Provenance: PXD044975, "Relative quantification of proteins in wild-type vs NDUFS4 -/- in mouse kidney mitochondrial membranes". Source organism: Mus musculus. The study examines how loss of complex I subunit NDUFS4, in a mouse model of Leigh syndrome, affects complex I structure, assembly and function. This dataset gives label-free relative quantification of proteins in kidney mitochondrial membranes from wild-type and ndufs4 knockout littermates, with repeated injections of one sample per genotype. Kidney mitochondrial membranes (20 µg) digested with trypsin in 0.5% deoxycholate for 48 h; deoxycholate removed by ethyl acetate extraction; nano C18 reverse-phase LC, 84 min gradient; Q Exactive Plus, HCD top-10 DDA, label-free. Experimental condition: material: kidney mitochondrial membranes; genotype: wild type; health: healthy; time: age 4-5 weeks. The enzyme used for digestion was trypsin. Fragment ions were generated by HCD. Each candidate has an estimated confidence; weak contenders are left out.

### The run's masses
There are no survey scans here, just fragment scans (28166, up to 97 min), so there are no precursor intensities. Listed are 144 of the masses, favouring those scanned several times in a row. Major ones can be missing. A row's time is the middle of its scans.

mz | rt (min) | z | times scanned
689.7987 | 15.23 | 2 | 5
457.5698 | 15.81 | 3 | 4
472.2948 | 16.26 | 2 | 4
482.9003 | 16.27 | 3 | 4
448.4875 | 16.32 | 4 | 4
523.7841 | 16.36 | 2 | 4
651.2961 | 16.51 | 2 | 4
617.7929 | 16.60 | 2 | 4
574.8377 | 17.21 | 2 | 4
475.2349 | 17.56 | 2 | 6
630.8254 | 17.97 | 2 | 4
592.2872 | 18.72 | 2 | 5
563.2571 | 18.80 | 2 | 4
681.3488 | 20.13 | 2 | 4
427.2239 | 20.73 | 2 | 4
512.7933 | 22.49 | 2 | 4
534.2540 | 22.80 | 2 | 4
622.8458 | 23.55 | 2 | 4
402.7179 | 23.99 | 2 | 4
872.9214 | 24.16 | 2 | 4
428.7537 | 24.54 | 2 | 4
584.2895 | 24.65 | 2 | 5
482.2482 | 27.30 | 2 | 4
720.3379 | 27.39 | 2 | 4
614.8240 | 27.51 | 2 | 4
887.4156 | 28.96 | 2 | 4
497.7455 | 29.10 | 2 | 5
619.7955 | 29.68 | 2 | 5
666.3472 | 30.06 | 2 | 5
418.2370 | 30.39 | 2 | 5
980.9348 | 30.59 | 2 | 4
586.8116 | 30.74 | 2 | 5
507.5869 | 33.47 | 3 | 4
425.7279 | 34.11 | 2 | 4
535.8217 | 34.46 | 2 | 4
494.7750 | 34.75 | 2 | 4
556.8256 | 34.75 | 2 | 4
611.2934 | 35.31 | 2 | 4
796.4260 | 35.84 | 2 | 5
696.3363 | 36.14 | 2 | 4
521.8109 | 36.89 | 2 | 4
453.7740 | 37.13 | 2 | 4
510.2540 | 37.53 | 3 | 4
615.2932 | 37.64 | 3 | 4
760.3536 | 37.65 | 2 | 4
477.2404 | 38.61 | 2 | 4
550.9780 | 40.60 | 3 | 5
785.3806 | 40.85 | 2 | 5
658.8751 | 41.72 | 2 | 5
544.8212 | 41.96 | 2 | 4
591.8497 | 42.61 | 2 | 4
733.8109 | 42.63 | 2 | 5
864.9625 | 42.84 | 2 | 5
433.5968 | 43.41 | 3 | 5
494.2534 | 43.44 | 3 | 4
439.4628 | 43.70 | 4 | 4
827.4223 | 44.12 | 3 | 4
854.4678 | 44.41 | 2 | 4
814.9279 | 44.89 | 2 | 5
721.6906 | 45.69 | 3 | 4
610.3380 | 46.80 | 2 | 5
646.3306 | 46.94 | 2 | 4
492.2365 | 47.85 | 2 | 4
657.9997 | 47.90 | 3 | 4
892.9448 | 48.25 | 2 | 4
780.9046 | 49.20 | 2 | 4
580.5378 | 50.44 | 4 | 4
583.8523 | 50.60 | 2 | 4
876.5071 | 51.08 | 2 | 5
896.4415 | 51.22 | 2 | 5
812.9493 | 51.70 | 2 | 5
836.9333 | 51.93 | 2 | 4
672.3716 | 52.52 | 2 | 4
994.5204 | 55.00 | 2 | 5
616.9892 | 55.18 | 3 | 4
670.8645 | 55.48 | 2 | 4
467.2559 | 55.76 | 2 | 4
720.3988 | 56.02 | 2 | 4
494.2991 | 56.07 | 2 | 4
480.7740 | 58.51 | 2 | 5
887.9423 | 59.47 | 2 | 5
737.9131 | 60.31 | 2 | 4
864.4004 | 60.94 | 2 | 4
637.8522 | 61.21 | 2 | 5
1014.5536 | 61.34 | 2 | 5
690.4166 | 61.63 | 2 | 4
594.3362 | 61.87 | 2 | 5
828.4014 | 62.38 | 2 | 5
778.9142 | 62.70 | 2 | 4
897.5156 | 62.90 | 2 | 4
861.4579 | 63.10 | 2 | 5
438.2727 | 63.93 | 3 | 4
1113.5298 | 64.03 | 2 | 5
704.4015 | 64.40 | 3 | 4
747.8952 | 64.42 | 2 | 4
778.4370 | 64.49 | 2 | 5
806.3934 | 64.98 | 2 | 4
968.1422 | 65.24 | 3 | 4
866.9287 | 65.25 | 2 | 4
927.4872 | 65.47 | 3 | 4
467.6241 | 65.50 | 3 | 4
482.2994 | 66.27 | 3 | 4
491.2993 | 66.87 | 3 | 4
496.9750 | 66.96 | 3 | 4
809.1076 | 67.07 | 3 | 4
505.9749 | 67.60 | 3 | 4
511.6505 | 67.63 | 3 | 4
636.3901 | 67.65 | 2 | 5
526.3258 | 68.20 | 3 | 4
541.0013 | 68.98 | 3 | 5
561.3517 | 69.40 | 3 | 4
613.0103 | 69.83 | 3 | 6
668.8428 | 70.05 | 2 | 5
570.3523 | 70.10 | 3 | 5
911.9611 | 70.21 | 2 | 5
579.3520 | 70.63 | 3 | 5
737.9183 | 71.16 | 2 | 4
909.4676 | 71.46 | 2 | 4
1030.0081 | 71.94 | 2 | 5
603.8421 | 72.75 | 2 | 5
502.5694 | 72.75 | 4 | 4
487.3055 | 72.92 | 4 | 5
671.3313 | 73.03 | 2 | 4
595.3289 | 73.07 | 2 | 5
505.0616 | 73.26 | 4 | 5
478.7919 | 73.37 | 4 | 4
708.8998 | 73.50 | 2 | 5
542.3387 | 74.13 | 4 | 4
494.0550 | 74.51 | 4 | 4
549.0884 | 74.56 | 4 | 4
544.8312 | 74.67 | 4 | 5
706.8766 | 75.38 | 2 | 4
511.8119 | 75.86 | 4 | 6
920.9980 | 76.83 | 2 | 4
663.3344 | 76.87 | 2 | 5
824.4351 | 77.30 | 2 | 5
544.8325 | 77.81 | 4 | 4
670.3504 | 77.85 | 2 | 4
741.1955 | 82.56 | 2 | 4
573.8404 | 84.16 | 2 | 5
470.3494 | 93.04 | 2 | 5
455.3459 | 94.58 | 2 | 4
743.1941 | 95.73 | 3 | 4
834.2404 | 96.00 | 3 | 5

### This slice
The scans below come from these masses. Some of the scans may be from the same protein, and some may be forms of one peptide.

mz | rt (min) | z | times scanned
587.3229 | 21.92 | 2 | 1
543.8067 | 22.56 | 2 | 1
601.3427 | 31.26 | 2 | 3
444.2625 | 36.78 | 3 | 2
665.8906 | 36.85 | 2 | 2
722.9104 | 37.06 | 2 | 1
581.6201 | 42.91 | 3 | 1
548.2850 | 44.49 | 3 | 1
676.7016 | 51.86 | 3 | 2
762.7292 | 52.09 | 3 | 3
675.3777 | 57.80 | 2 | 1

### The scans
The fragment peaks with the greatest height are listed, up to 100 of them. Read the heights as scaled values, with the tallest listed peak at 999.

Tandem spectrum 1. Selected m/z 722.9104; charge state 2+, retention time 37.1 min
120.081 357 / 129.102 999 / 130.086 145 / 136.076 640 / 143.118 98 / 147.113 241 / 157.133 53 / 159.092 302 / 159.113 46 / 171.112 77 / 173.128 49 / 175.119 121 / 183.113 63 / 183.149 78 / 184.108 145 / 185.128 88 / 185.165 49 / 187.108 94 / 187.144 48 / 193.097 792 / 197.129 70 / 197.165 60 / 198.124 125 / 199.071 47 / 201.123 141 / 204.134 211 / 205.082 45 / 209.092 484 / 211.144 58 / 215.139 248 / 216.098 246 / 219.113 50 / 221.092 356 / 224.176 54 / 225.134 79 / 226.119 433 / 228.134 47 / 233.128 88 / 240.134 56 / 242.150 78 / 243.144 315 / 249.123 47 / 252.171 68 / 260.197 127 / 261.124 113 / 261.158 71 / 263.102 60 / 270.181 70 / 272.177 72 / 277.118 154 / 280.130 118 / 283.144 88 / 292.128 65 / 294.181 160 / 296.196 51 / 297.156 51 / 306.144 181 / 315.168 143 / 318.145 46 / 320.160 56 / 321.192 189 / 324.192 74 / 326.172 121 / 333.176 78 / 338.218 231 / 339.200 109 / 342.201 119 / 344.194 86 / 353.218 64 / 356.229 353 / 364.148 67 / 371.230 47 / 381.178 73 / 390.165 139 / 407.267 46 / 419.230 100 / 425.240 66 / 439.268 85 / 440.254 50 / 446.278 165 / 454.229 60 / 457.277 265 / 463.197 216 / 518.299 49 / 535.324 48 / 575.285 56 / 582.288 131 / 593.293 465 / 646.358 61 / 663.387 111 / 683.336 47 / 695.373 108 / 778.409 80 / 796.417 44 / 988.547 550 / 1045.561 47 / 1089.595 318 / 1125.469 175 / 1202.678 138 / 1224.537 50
Peak assignments: 147.113 -> y(1) +K | 294.181 -> y(2) +F | 407.267 -> y(3) +L | 535.324 -> y(4) +Q | 663.387 -> y(5) +Q | 778.409 -> y(6) +D | 988.547 -> y(8) +PL | 1089.595 -> y(9) +T | 1202.678 -> y(10) +L | 243.144 -> b(2) +NK | 356.229 -> b(3) +L | 457.277 -> b(4) +T | 129.102 -> y(1)-H2O | 130.086 -> y(1)-NH3 | 518.299 -> y(4)-NH3 | 646.358 -> y(5)-NH3 | 225.134 -> b(2)-H2O | 226.119 -> b(2)-NH3 | 338.218 -> b(3)-H2O | 339.200 -> b(3)-NH3 | 439.268 -> b(4)-H2O | 440.254 -> b(4)-NH3 | 326.172 -> PLD internal | 454.229 -> PLDQ internal | 582.288 -> PLDQQ internal | 695.373 -> PLDQQL internal | 120.081 -> imm(F)
Sequence: NKLTPLDQQLFK
Probability correct: 99%
From: Glycine N-acyltransferase-like protein Keg1 (Keg1, Q9DCY0)

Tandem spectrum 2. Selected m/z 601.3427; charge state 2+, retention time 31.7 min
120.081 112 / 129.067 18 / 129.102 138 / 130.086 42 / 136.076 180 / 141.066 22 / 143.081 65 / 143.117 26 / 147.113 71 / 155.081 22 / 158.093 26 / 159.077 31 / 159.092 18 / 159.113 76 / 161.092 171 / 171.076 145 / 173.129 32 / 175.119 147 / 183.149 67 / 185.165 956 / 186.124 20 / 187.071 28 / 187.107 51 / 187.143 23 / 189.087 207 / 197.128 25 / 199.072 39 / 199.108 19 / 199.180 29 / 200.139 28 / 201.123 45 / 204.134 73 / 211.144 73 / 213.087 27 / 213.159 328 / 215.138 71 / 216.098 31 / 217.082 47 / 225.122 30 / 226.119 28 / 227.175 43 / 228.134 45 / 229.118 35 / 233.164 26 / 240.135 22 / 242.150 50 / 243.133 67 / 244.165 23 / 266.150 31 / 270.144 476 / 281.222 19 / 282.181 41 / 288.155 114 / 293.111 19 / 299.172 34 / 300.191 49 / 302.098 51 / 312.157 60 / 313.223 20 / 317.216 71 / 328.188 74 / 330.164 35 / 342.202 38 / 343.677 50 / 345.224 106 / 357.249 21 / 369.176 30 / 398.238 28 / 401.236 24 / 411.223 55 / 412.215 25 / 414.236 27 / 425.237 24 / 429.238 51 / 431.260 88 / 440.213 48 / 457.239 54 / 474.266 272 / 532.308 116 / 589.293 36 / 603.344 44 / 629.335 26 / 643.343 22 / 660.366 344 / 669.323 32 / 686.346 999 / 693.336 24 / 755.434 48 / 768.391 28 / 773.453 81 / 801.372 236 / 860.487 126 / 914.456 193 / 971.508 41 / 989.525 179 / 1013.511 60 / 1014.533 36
Peak assignments: 147.113 -> y(1) +K | 204.134 -> y(2) +G | 317.216 -> y(3) +L | 431.260 -> y(4) +N | 532.308 -> y(5) +T | 603.344 -> y(6) +A | 660.366 -> y(7) +G | 773.453 -> y(8) +L | 860.487 -> y(9) +S | 989.525 -> y(10) +E | 213.159 -> b(2) +VI | 342.202 -> b(3) +E | 429.238 -> b(4) +S | 129.102 -> y(1)-H2O | 130.086 -> y(1)-NH3 | 186.124 -> y(2)-H2O | 187.107 -> y(2)-NH3 | 300.191 -> y(3)-NH3 | 414.236 -> y(4)-NH3 | 643.343 -> y(7)-NH3 | 755.434 -> y(8)-H2O | 971.508 -> y(10)-H2O | 411.223 -> b(4)-H2O | 185.165 -> a(2) | 401.236 -> a(4) | 242.150 -> LGA internal | 312.157 -> IES-H2O internal | 330.164 -> IES internal
Sequence: VIESLGATNLGK
Probability correct: 99%
From: Glycine N-acyltransferase-like protein Keg1 (Keg1, Q9DCY0)

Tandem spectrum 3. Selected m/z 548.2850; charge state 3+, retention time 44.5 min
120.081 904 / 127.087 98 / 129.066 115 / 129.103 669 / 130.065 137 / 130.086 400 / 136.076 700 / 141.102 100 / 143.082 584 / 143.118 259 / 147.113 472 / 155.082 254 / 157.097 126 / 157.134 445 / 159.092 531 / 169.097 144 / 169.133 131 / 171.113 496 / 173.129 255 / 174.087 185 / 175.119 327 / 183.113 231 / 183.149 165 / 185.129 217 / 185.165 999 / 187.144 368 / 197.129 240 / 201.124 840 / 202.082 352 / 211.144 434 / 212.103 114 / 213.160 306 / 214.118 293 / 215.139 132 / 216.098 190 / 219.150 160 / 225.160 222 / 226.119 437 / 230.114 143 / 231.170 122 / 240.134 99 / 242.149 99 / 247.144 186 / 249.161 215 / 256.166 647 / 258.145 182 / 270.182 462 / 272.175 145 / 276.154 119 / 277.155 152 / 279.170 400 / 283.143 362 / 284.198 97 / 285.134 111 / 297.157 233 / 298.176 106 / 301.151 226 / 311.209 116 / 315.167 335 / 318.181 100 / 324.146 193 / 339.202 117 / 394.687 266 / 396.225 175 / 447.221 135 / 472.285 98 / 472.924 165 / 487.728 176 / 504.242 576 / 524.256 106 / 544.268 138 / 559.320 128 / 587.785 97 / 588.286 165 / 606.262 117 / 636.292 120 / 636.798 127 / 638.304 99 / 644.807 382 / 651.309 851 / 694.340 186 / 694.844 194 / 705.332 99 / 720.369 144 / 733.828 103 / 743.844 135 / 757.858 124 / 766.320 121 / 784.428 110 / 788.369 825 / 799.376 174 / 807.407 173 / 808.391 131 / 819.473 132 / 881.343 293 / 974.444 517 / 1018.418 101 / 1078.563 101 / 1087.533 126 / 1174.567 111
Peak assignments: 147.113 -> y(1) +K | 276.154 -> y(2) +E | 447.221 -> y(4) +GN | 504.242 -> y(5) +G | 651.309 -> y(6) +F | 788.369 -> y(7) +H | 394.687 -> y(7)²⁺ | 974.444 -> y(8) +W | 487.728 -> y(8)²⁺ | 1087.533 -> y(9) +L | 544.268 -> y(9)²⁺ | 1174.567 -> y(10) +S | 587.785 -> y(10)²⁺ | 644.807 -> y(11)²⁺ +N | 694.340 -> y(12)²⁺ +V | 143.082 -> b(2) +AA | 256.166 -> b(3) +L | 129.103 -> y(1)-H2O | 130.086 -> y(1)-NH3 | 258.145 -> y(2)-H2O | 636.292 -> y(11)-NH3²⁺ | 284.198 -> ALV internal | 297.157 -> NSL-H2O internal | 301.151 -> VNS internal | 315.167 -> NSL internal | 120.081 -> imm(F) | 159.092 -> imm(W) | 636.798 -> y(11)-NH3²⁺ isotope | 694.844 -> y(12)²⁺ isotope
Sequence: AALVNSLWHFGGNEK
Probability correct: 99%
From: Glycine N-acyltransferase-like protein Keg1 (Keg1, Q9DCY0)

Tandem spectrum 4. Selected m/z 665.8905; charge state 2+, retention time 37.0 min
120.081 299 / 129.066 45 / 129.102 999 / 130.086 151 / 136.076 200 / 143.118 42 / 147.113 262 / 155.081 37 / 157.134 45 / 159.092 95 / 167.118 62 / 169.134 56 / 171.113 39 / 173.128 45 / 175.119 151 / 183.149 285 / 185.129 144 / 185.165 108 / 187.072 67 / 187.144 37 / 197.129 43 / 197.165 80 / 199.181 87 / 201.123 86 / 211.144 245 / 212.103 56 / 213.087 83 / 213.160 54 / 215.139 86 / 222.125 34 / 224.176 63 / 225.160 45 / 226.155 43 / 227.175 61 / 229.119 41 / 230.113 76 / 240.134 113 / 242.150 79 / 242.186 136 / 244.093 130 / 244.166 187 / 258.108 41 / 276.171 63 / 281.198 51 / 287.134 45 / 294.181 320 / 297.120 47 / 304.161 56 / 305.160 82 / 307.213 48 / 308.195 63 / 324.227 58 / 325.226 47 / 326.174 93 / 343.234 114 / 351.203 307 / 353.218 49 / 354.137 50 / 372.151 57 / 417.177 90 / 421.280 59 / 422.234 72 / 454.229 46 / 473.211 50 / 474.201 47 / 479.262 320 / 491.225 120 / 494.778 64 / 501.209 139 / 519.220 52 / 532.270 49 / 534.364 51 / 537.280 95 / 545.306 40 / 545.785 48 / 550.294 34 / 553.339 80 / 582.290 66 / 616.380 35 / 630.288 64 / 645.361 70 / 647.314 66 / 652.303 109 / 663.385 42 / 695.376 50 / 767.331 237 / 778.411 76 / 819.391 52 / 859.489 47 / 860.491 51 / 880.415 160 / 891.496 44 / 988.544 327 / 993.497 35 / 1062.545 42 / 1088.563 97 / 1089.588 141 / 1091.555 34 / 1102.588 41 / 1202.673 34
Relative to scan 1, the neutral mass is about 114.04 Da lighter. Shared peaks include that scan's y(1), y(2), y(5), y(6), y(8), y(9) and y(10). Moved by the same mass: scan 1's b(3) to 242.186 (b(2) here), b(4) to 343.234 (b(3) here).
Peak assignments: 147.113 -> y(1) +K | 294.181 -> y(2) +F | 663.385 -> y(5) +QQL | 778.411 -> y(6) +D | 891.496 -> y(7) +L | 988.544 -> y(8) +P | 494.778 -> y(8)²⁺ | 1089.588 -> y(9) +T | 545.306 -> y(9)²⁺ | 1202.673 -> y(10) +L | 242.186 -> b(2) +KL | 343.234 -> b(3) +T | 129.102 -> y(1)-H2O | 130.086 -> y(1)-NH3 | 276.171 -> y(2)-H2O | 224.176 -> b(2)-H2O | 225.160 -> b(2)-NH3 | 325.226 -> b(3)-H2O | 372.151 -> DQQ internal | 454.229 -> PLDQ internal | 582.290 -> PLDQQ internal | 695.376 -> PLDQQL internal | 120.081 -> imm(F)
Sequence: KLTPLDQQLFK
Probability correct: 99%
From: Glycine N-acyltransferase-like protein Keg1 (Keg1, Q9DCY0)

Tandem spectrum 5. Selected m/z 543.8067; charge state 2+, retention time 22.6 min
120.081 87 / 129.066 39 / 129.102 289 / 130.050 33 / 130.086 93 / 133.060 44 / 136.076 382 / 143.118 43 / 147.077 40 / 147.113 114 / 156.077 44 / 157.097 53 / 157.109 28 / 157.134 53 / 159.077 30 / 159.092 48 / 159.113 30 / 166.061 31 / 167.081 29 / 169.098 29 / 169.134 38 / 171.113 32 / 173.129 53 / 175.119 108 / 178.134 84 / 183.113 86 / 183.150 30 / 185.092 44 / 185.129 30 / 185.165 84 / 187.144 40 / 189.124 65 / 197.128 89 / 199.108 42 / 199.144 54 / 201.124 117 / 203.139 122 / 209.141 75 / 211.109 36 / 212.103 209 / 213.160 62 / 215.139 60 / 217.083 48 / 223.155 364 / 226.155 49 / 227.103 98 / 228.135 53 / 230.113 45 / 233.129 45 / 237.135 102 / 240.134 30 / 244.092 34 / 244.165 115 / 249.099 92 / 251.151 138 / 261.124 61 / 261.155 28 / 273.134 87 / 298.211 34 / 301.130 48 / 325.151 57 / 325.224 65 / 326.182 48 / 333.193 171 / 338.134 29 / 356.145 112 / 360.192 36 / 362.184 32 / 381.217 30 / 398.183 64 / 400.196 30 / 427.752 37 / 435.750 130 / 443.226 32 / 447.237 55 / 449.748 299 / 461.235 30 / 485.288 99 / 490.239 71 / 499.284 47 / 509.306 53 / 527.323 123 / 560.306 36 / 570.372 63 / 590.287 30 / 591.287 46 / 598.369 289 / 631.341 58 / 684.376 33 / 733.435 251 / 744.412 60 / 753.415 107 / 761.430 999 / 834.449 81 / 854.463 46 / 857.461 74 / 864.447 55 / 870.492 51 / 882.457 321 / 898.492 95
Peak assignments: 189.124 -> y(2) +VA | 326.182 -> y(3) +H | 485.288 -> b(4) | 598.369 -> b(5) +I | 761.430 -> b(6) +Y | 381.217 -> b(6)²⁺ | 898.492 -> b(7) +H | 449.748 -> b(7)²⁺ | 499.284 -> b(8)²⁺ +V | 171.113 -> y(2)-H2O | 744.412 -> b(6)-NH3 | 570.372 -> a(5) | 733.435 -> a(6) | 870.492 -> a(7) | 400.196 -> YHV internal | 136.076 -> imm(Y)
Sequence: RQSLIYHVA
Probability correct: 95%
From: Glycine N-acyltransferase-like protein Keg1 (Keg1, Q9DCY0)

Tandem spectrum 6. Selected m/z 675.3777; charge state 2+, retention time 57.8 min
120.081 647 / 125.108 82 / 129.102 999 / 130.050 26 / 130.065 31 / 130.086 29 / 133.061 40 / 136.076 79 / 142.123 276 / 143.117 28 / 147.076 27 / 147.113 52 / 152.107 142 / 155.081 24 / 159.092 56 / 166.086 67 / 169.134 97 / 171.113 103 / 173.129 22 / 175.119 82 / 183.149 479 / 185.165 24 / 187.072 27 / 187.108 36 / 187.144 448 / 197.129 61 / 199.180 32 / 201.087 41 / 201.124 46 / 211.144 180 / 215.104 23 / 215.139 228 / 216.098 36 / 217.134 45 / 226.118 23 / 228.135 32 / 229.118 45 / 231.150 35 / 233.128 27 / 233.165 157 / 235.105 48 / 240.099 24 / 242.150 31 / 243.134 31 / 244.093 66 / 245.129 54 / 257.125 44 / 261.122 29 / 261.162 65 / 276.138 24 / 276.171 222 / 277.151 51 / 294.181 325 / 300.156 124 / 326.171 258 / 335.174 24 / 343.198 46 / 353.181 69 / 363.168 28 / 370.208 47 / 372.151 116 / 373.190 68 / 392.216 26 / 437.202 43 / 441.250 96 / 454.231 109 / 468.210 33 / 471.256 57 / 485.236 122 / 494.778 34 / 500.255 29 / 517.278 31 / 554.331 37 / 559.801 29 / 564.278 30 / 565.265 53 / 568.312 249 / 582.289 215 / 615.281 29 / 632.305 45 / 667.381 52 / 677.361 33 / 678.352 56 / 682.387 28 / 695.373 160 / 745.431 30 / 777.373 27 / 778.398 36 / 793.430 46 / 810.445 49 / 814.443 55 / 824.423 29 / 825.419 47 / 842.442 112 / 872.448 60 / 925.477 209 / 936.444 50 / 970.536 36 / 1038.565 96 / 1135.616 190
Peak assignments: 166.086 -> y(1) +F | 294.181 -> y(2) +K | 441.250 -> y(3) +F | 554.331 -> y(4) +L | 682.387 -> y(5) +Q | 810.445 -> y(6) +Q | 925.477 -> y(7) +D | 1038.565 -> y(8) +L | 1135.616 -> y(9) +P | 568.312 -> y(9)²⁺ | 215.139 -> b(2) +LT | 276.171 -> y(2)-H2O | 277.151 -> y(2)-NH3 | 793.430 -> y(6)-NH3 | 559.801 -> y(9)-NH3²⁺ | 197.129 -> b(2)-H2O | 187.144 -> a(2) | 326.171 -> PLD internal | 370.208 -> QQL internal | 372.151 -> DQQ internal | 454.231 -> PLDQ internal | 485.236 -> LDQQ internal | 517.278 -> QQLF internal | 582.289 -> PLDQQ internal | 695.373 -> PLDQQL internal | 120.081 -> imm(F)
Sequence: LTPLDQQLFKF
Probability correct: 99%
From: Glycine N-acyltransferase-like protein Keg1 (Keg1, Q9DCY0)

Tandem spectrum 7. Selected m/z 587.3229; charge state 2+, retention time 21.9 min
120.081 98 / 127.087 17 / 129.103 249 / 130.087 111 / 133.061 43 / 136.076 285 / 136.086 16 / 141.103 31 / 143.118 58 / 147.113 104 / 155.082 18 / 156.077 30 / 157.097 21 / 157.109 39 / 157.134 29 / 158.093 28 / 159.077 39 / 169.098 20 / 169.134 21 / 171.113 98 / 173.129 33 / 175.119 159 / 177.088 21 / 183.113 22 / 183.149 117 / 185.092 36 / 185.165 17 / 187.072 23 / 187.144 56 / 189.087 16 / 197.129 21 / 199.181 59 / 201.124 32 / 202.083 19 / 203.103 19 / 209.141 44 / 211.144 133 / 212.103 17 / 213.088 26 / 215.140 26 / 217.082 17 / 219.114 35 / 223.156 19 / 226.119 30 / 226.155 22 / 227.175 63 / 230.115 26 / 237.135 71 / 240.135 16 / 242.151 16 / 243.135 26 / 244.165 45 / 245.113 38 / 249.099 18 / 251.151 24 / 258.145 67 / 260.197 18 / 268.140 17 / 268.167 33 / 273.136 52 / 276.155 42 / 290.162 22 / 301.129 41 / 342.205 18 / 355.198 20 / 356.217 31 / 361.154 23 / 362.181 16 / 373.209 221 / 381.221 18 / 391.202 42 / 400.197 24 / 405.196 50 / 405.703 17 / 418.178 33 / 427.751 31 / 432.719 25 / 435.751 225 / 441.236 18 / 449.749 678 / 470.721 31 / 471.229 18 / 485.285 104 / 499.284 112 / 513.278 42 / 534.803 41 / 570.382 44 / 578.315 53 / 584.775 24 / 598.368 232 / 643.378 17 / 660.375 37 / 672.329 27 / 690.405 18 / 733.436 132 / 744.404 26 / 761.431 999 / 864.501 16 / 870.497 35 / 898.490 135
Relative to scan 5, the neutral mass is about 87.03 Da heavier. Shared peaks include scan 5's b(4), b(5), b(6), b(6)²⁺, b(7), b(7)²⁺ and b(8)²⁺. Moved by the same mass: scan 5's y(2) to 276.155 (y(3) here).
Peak assignments: 177.088 -> y(2) +AS | 276.155 -> y(3) +V | 485.285 -> b(4) | 598.368 -> b(5) +I | 761.431 -> b(6) +Y | 381.221 -> b(6)²⁺ | 898.490 -> b(7) +H | 449.749 -> b(7)²⁺ | 499.284 -> b(8)²⁺ +V | 534.803 -> b(9)²⁺ +A | 159.077 -> y(2)-H2O | 258.145 -> y(3)-H2O | 268.140 -> b(2)-NH3 | 744.404 -> b(6)-NH3 | 441.236 -> b(7)-NH3²⁺ | 733.436 -> a(6) | 870.497 -> a(7) | 578.315 -> precursor-H2O²⁺ | 143.118 -> VA-CO internal | 171.113 -> VA internal | 173.129 -> SL-CO internal | 183.113 -> SL-H2O internal | 199.181 -> LI-CO internal | 201.124 -> SL internal | 209.141 -> HV-CO internal | 227.175 -> LI internal | 237.135 -> HV internal | 273.136 -> YH-CO internal | 301.129 -> YH internal | 400.197 -> YHV internal | 136.076 -> imm(Y)
Sequence: RQSLIYHVAS
Probability correct: 99%
From: Glycine N-acyltransferase-like protein Keg1 (Keg1, Q9DCY0)

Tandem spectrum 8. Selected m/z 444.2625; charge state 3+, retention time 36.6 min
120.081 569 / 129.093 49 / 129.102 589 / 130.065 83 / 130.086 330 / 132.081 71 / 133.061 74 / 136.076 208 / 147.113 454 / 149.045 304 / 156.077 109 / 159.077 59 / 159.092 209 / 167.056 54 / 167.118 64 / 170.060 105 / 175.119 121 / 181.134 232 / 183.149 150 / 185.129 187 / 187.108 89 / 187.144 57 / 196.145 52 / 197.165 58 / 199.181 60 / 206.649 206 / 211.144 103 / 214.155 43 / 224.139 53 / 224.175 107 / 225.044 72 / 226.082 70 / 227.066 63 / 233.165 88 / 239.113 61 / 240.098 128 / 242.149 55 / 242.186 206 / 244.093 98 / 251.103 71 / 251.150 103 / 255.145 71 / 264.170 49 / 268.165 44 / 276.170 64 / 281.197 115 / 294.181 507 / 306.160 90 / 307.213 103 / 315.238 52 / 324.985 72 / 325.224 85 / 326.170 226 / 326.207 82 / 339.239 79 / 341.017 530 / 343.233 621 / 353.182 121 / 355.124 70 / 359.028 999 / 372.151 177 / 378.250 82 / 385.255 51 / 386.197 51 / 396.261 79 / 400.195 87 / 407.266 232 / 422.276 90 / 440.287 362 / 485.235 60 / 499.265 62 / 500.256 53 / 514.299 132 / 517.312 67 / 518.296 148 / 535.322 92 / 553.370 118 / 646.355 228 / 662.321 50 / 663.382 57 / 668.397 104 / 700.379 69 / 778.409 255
Same neutral mass as scan 4, at another charge and at about the same time. The peaks in common include that scan's b(2), b(3), y(1), y(2), y(5) and y(6).
Peak assignments: 147.113 -> y(1) +K | 294.181 -> y(2) +F | 407.266 -> y(3) +L | 535.322 -> y(4) +Q | 268.165 -> y(4)²⁺ | 663.382 -> y(5) +Q | 778.409 -> y(6) +D | 242.186 -> b(2) +KL | 343.233 -> b(3) +T | 440.287 -> b(4) +P | 553.370 -> b(5) +L | 668.397 -> b(6) +D | 129.102 -> y(1)-H2O | 130.086 -> y(1)-NH3 | 276.170 -> y(2)-H2O | 517.312 -> y(4)-H2O | 518.296 -> y(4)-NH3 | 646.355 -> y(5)-NH3 | 224.175 -> b(2)-H2O | 325.224 -> b(3)-H2O | 326.207 -> b(3)-NH3 | 422.276 -> b(4)-H2O | 315.238 -> a(3) | 326.170 -> PLD internal | 372.151 -> DQQ internal | 485.235 -> LDQQ internal | 120.081 -> imm(F)
Sequence: KLTPLDQQLFK
Probability correct: 99%
From: Glycine N-acyltransferase-like protein Keg1 (Keg1, Q9DCY0)

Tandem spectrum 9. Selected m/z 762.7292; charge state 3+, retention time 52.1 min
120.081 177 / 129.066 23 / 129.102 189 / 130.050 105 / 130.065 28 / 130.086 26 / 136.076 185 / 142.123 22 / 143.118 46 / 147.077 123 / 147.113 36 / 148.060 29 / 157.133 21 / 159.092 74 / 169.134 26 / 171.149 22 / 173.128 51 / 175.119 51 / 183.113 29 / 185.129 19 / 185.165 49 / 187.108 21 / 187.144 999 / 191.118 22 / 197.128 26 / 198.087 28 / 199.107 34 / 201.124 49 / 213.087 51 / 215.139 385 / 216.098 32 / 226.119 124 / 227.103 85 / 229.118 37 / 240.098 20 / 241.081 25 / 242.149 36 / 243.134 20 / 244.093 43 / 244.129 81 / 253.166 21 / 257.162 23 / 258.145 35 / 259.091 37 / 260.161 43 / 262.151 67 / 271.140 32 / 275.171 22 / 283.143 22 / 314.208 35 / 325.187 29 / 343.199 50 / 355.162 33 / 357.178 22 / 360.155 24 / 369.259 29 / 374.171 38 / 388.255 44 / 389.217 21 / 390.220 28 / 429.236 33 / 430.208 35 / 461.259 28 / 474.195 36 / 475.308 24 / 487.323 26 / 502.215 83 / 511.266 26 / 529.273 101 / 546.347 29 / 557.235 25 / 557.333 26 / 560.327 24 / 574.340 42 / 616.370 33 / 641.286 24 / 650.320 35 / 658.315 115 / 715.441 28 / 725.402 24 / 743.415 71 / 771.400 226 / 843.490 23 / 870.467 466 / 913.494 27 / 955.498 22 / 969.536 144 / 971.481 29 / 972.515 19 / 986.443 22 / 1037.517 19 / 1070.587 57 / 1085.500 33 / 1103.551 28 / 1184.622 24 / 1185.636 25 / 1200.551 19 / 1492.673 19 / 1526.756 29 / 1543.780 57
Peak assignments: 148.060 -> y(1) +E | 502.215 -> y(4) +PQE | 658.315 -> y(5) +R | 771.400 -> y(6) +I | 870.467 -> y(7) +V | 969.536 -> y(8) +V | 1070.587 -> y(9) +T | 1184.622 -> y(10) +N | 1543.780 -> y(13) +PDF | 215.139 -> b(2) +TL | 314.208 -> b(3) +V | 429.236 -> b(4) +D | 557.333 -> b(5) +K | 743.415 -> b(6) +W | 955.498 -> b(8) +PD | 130.050 -> y(1)-H2O | 259.091 -> y(2)-H2O | 641.286 -> y(5)-NH3 | 1526.756 -> y(13)-NH3 | 197.128 -> b(2)-H2O | 725.402 -> b(6)-H2O | 650.320 -> b(11)-H2O²⁺ | 187.144 -> a(2) | 173.128 -> TV-CO internal | 183.113 -> TV-H2O internal | 198.087 -> NT-H2O internal | 201.124 -> TV internal | 213.087 -> PD internal | 216.098 -> NT internal | 226.119 -> PQ internal | 244.129 -> DK internal | 343.199 -> VDK internal | 355.162 -> PQE internal | 360.155 -> PDF internal | 369.259 -> VIR internal | 430.208 -> DKW internal | 474.195 -> PDFN internal | 511.266 -> RPQE internal | 120.081 -> imm(F) | 159.092 -> imm(W)
Sequence: TLVDKWPDFNTVVIRPQEE
Probability correct: 99%
From: Glycine N-acyltransferase-like protein Keg1 (Keg1, Q9DCY0)

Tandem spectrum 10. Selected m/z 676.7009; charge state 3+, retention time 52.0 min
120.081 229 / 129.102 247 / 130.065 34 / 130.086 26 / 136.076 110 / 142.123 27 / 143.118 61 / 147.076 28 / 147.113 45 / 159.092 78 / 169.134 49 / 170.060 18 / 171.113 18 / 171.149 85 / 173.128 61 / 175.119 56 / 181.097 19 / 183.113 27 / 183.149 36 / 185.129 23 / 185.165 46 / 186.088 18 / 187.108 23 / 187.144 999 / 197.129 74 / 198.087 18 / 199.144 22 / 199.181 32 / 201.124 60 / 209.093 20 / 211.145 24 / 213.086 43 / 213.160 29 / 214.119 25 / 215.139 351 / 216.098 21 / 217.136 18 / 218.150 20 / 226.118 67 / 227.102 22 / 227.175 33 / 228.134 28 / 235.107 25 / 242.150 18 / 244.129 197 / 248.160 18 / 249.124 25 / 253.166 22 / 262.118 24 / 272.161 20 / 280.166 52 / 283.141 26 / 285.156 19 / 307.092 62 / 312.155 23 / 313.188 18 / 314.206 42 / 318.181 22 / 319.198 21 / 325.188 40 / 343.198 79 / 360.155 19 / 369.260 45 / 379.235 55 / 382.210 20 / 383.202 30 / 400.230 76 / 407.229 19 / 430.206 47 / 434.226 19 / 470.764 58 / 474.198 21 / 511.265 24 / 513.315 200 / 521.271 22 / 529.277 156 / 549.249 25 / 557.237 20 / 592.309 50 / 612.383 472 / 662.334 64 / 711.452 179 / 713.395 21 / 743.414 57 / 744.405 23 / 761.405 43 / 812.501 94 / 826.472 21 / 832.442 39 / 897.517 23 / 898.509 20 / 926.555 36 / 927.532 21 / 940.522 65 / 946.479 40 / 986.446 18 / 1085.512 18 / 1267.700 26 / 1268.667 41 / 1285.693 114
Compared with scan 9, this peptide measures about 258.08 Da lighter. Recurring here: that scan's b(2), b(3) and b(6). Moved by the same mass: that scan's y(4) to 244.129 (y(2) here), y(5) to 400.230 (y(3) here), y(6) to 513.315 (y(4) here), y(7) to 612.383 (y(5) here), y(8) to 711.452 (y(6) here).
Peak assignments: 147.076 -> y(1) +Q | 244.129 -> y(2) +P | 400.230 -> y(3) +R | 513.315 -> y(4) +I | 612.383 -> y(5) +V | 711.452 -> y(6) +V | 812.501 -> y(7) +T | 1285.693 -> y(11) | 215.139 -> b(2) +TL | 314.206 -> b(3) +V | 743.414 -> b(6) +DKW | 226.118 -> y(2)-H2O | 227.102 -> y(2)-NH3 | 383.202 -> y(3)-NH3 | 1268.667 -> y(11)-NH3 | 197.129 -> b(2)-H2O | 187.144 -> a(2) | 171.149 -> VV-CO internal | 173.128 -> TV-CO internal | 183.113 -> TV-H2O internal | 185.165 -> LV-CO internal | 198.087 -> NT-H2O internal | 199.144 -> VV internal | 201.124 -> TV internal | 213.086 -> PD internal | 213.160 -> LV internal | 216.098 -> NT internal | 262.118 -> FN internal | 343.198 -> VDK internal | 360.155 -> PDF internal | 369.260 -> VIR internal | 430.206 -> DKW internal | 474.198 -> PDFN internal | 529.277 -> VDKW internal | 120.081 -> imm(F) | 159.092 -> imm(W)
Sequence: TLVDKWPDFNTVVIRPQ
Probability correct: 99%
From: Glycine N-acyltransferase-like protein Keg1 (Keg1, Q9DCY0)

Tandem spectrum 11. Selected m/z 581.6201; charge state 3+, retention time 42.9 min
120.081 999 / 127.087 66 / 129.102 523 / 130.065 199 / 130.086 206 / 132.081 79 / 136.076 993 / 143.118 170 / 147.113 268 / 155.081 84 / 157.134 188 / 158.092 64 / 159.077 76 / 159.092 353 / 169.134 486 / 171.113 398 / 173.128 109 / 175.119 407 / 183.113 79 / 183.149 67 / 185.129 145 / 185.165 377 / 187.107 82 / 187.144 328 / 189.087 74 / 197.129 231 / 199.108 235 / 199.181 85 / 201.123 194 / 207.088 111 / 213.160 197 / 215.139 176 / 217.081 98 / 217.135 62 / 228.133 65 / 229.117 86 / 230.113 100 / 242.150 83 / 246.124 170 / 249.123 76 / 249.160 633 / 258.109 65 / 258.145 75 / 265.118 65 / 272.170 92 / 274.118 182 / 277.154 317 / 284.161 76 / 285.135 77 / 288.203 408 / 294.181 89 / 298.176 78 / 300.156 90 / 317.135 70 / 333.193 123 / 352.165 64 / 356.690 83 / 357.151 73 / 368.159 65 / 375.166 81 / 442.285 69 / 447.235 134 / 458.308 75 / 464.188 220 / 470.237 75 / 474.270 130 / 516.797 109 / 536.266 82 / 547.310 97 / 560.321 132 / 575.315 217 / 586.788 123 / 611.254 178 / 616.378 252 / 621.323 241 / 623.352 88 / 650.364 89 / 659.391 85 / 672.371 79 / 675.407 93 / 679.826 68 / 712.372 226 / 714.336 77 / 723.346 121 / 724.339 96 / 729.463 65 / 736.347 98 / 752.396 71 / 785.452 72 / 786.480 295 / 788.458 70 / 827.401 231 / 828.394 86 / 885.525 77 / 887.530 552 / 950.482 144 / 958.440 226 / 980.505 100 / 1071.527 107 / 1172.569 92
Peak assignments: 175.119 -> y(1) +R | 288.203 -> y(2) +L | 474.270 -> y(4) +GE | 575.315 -> y(5) +T | 712.372 -> y(6) +H | 356.690 -> y(6)²⁺ | 827.401 -> y(7) +D | 958.440 -> y(8) +M | 1071.527 -> y(9) +L | 536.266 -> y(9)²⁺ | 1172.569 -> y(10) +T | 586.788 -> y(10)²⁺ | 679.826 -> y(11)²⁺ +W | 723.346 -> y(12)²⁺ +S | 199.108 -> b(2) +TP | 298.176 -> b(3) +V | 158.092 -> y(1)-NH3 | 714.336 -> y(12)-H2O²⁺ | 171.113 -> a(2) | 284.161 -> PVS internal | 300.156 -> GEL internal | 375.166 -> SWT internal | 470.237 -> PVSW internal | 159.092 -> imm(W)
Sequence: TPVSWTLMDHTGELR
Probability correct: 99%
From: Glycine N-acyltransferase-like protein Keg1 (Keg1, Q9DCY0)

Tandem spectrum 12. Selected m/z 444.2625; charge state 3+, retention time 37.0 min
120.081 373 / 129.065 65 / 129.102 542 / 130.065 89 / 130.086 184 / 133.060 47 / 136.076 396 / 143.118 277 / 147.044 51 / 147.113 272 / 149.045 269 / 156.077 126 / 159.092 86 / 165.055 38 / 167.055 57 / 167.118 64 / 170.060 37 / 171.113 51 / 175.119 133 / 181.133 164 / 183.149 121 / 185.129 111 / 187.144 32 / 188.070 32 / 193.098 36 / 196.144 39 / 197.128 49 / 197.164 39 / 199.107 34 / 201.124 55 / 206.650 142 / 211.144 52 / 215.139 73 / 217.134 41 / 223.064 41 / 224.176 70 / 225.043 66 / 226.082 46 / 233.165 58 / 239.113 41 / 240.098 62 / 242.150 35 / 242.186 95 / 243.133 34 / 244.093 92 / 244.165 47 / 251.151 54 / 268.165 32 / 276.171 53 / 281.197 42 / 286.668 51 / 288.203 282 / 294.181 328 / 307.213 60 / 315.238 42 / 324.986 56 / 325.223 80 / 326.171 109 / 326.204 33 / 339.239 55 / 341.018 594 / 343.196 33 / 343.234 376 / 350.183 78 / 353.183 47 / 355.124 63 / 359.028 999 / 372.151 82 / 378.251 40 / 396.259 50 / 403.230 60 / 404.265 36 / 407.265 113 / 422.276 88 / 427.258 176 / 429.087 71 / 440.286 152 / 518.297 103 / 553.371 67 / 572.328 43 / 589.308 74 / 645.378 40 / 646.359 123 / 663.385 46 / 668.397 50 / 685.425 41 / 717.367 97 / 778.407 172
The same precursor as scan 8 and at about the same time. The peaks in common include that scan's b(5), b(6), y(1), y(2), y(3), y(4)²⁺, y(5) and y(6).
Peak assignments: 147.113 -> y(1) +K | 294.181 -> y(2) +F | 407.265 -> y(3) +L | 268.165 -> y(4)²⁺ +Q | 663.385 -> y(5) +Q | 778.407 -> y(6) +D | 242.186 -> b(2) +KL | 343.234 -> b(3) +T | 440.286 -> b(4) +P | 553.371 -> b(5) +L | 668.397 -> b(6) +D | 129.102 -> y(1)-H2O | 130.086 -> y(1)-NH3 | 276.171 -> y(2)-H2O | 518.297 -> y(4)-NH3 | 646.359 -> y(5)-NH3 | 224.176 -> b(2)-H2O | 325.223 -> b(3)-H2O | 326.204 -> b(3)-NH3 | 422.276 -> b(4)-H2O | 315.238 -> a(3) | 326.171 -> PLD internal | 372.151 -> DQQ internal | 120.081 -> imm(F)
Sequence: KLTPLDQQLFK
Probability correct: 99%
From: Glycine N-acyltransferase-like protein Keg1 (Keg1, Q9DCY0)

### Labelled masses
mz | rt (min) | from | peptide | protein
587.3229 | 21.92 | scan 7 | RQSLIYHVAS | Keg1
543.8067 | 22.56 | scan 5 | RQSLIYHVA | Keg1
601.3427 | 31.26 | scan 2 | VIESLGATNLGK | Keg1
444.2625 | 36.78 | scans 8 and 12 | KLTPLDQQLFK | Keg1
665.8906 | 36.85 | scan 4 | KLTPLDQQLFK | Keg1
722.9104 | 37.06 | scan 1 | NKLTPLDQQLFK | Keg1
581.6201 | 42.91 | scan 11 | TPVSWTLMDHTGELR | Keg1
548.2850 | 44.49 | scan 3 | AALVNSLWHFGGNEK | Keg1
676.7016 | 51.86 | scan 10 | TLVDKWPDFNTVVIRPQ | Keg1
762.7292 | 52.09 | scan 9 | TLVDKWPDFNTVVIRPQEE | Keg1
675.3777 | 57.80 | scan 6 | LTPLDQQLFKF | Keg1

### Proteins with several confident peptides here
- Scans 1, 2, 3, 4, 5, 6, 7, 8, 9, 10, 11 and 12: 10 peptides of Glycine N-acyltransferase-like protein Keg1 (Keg1, Q9DCY0). These scans cover residues 44-62, 113-124, 157-169, 177-191, 214-228 and 238-247 of its 295 residues.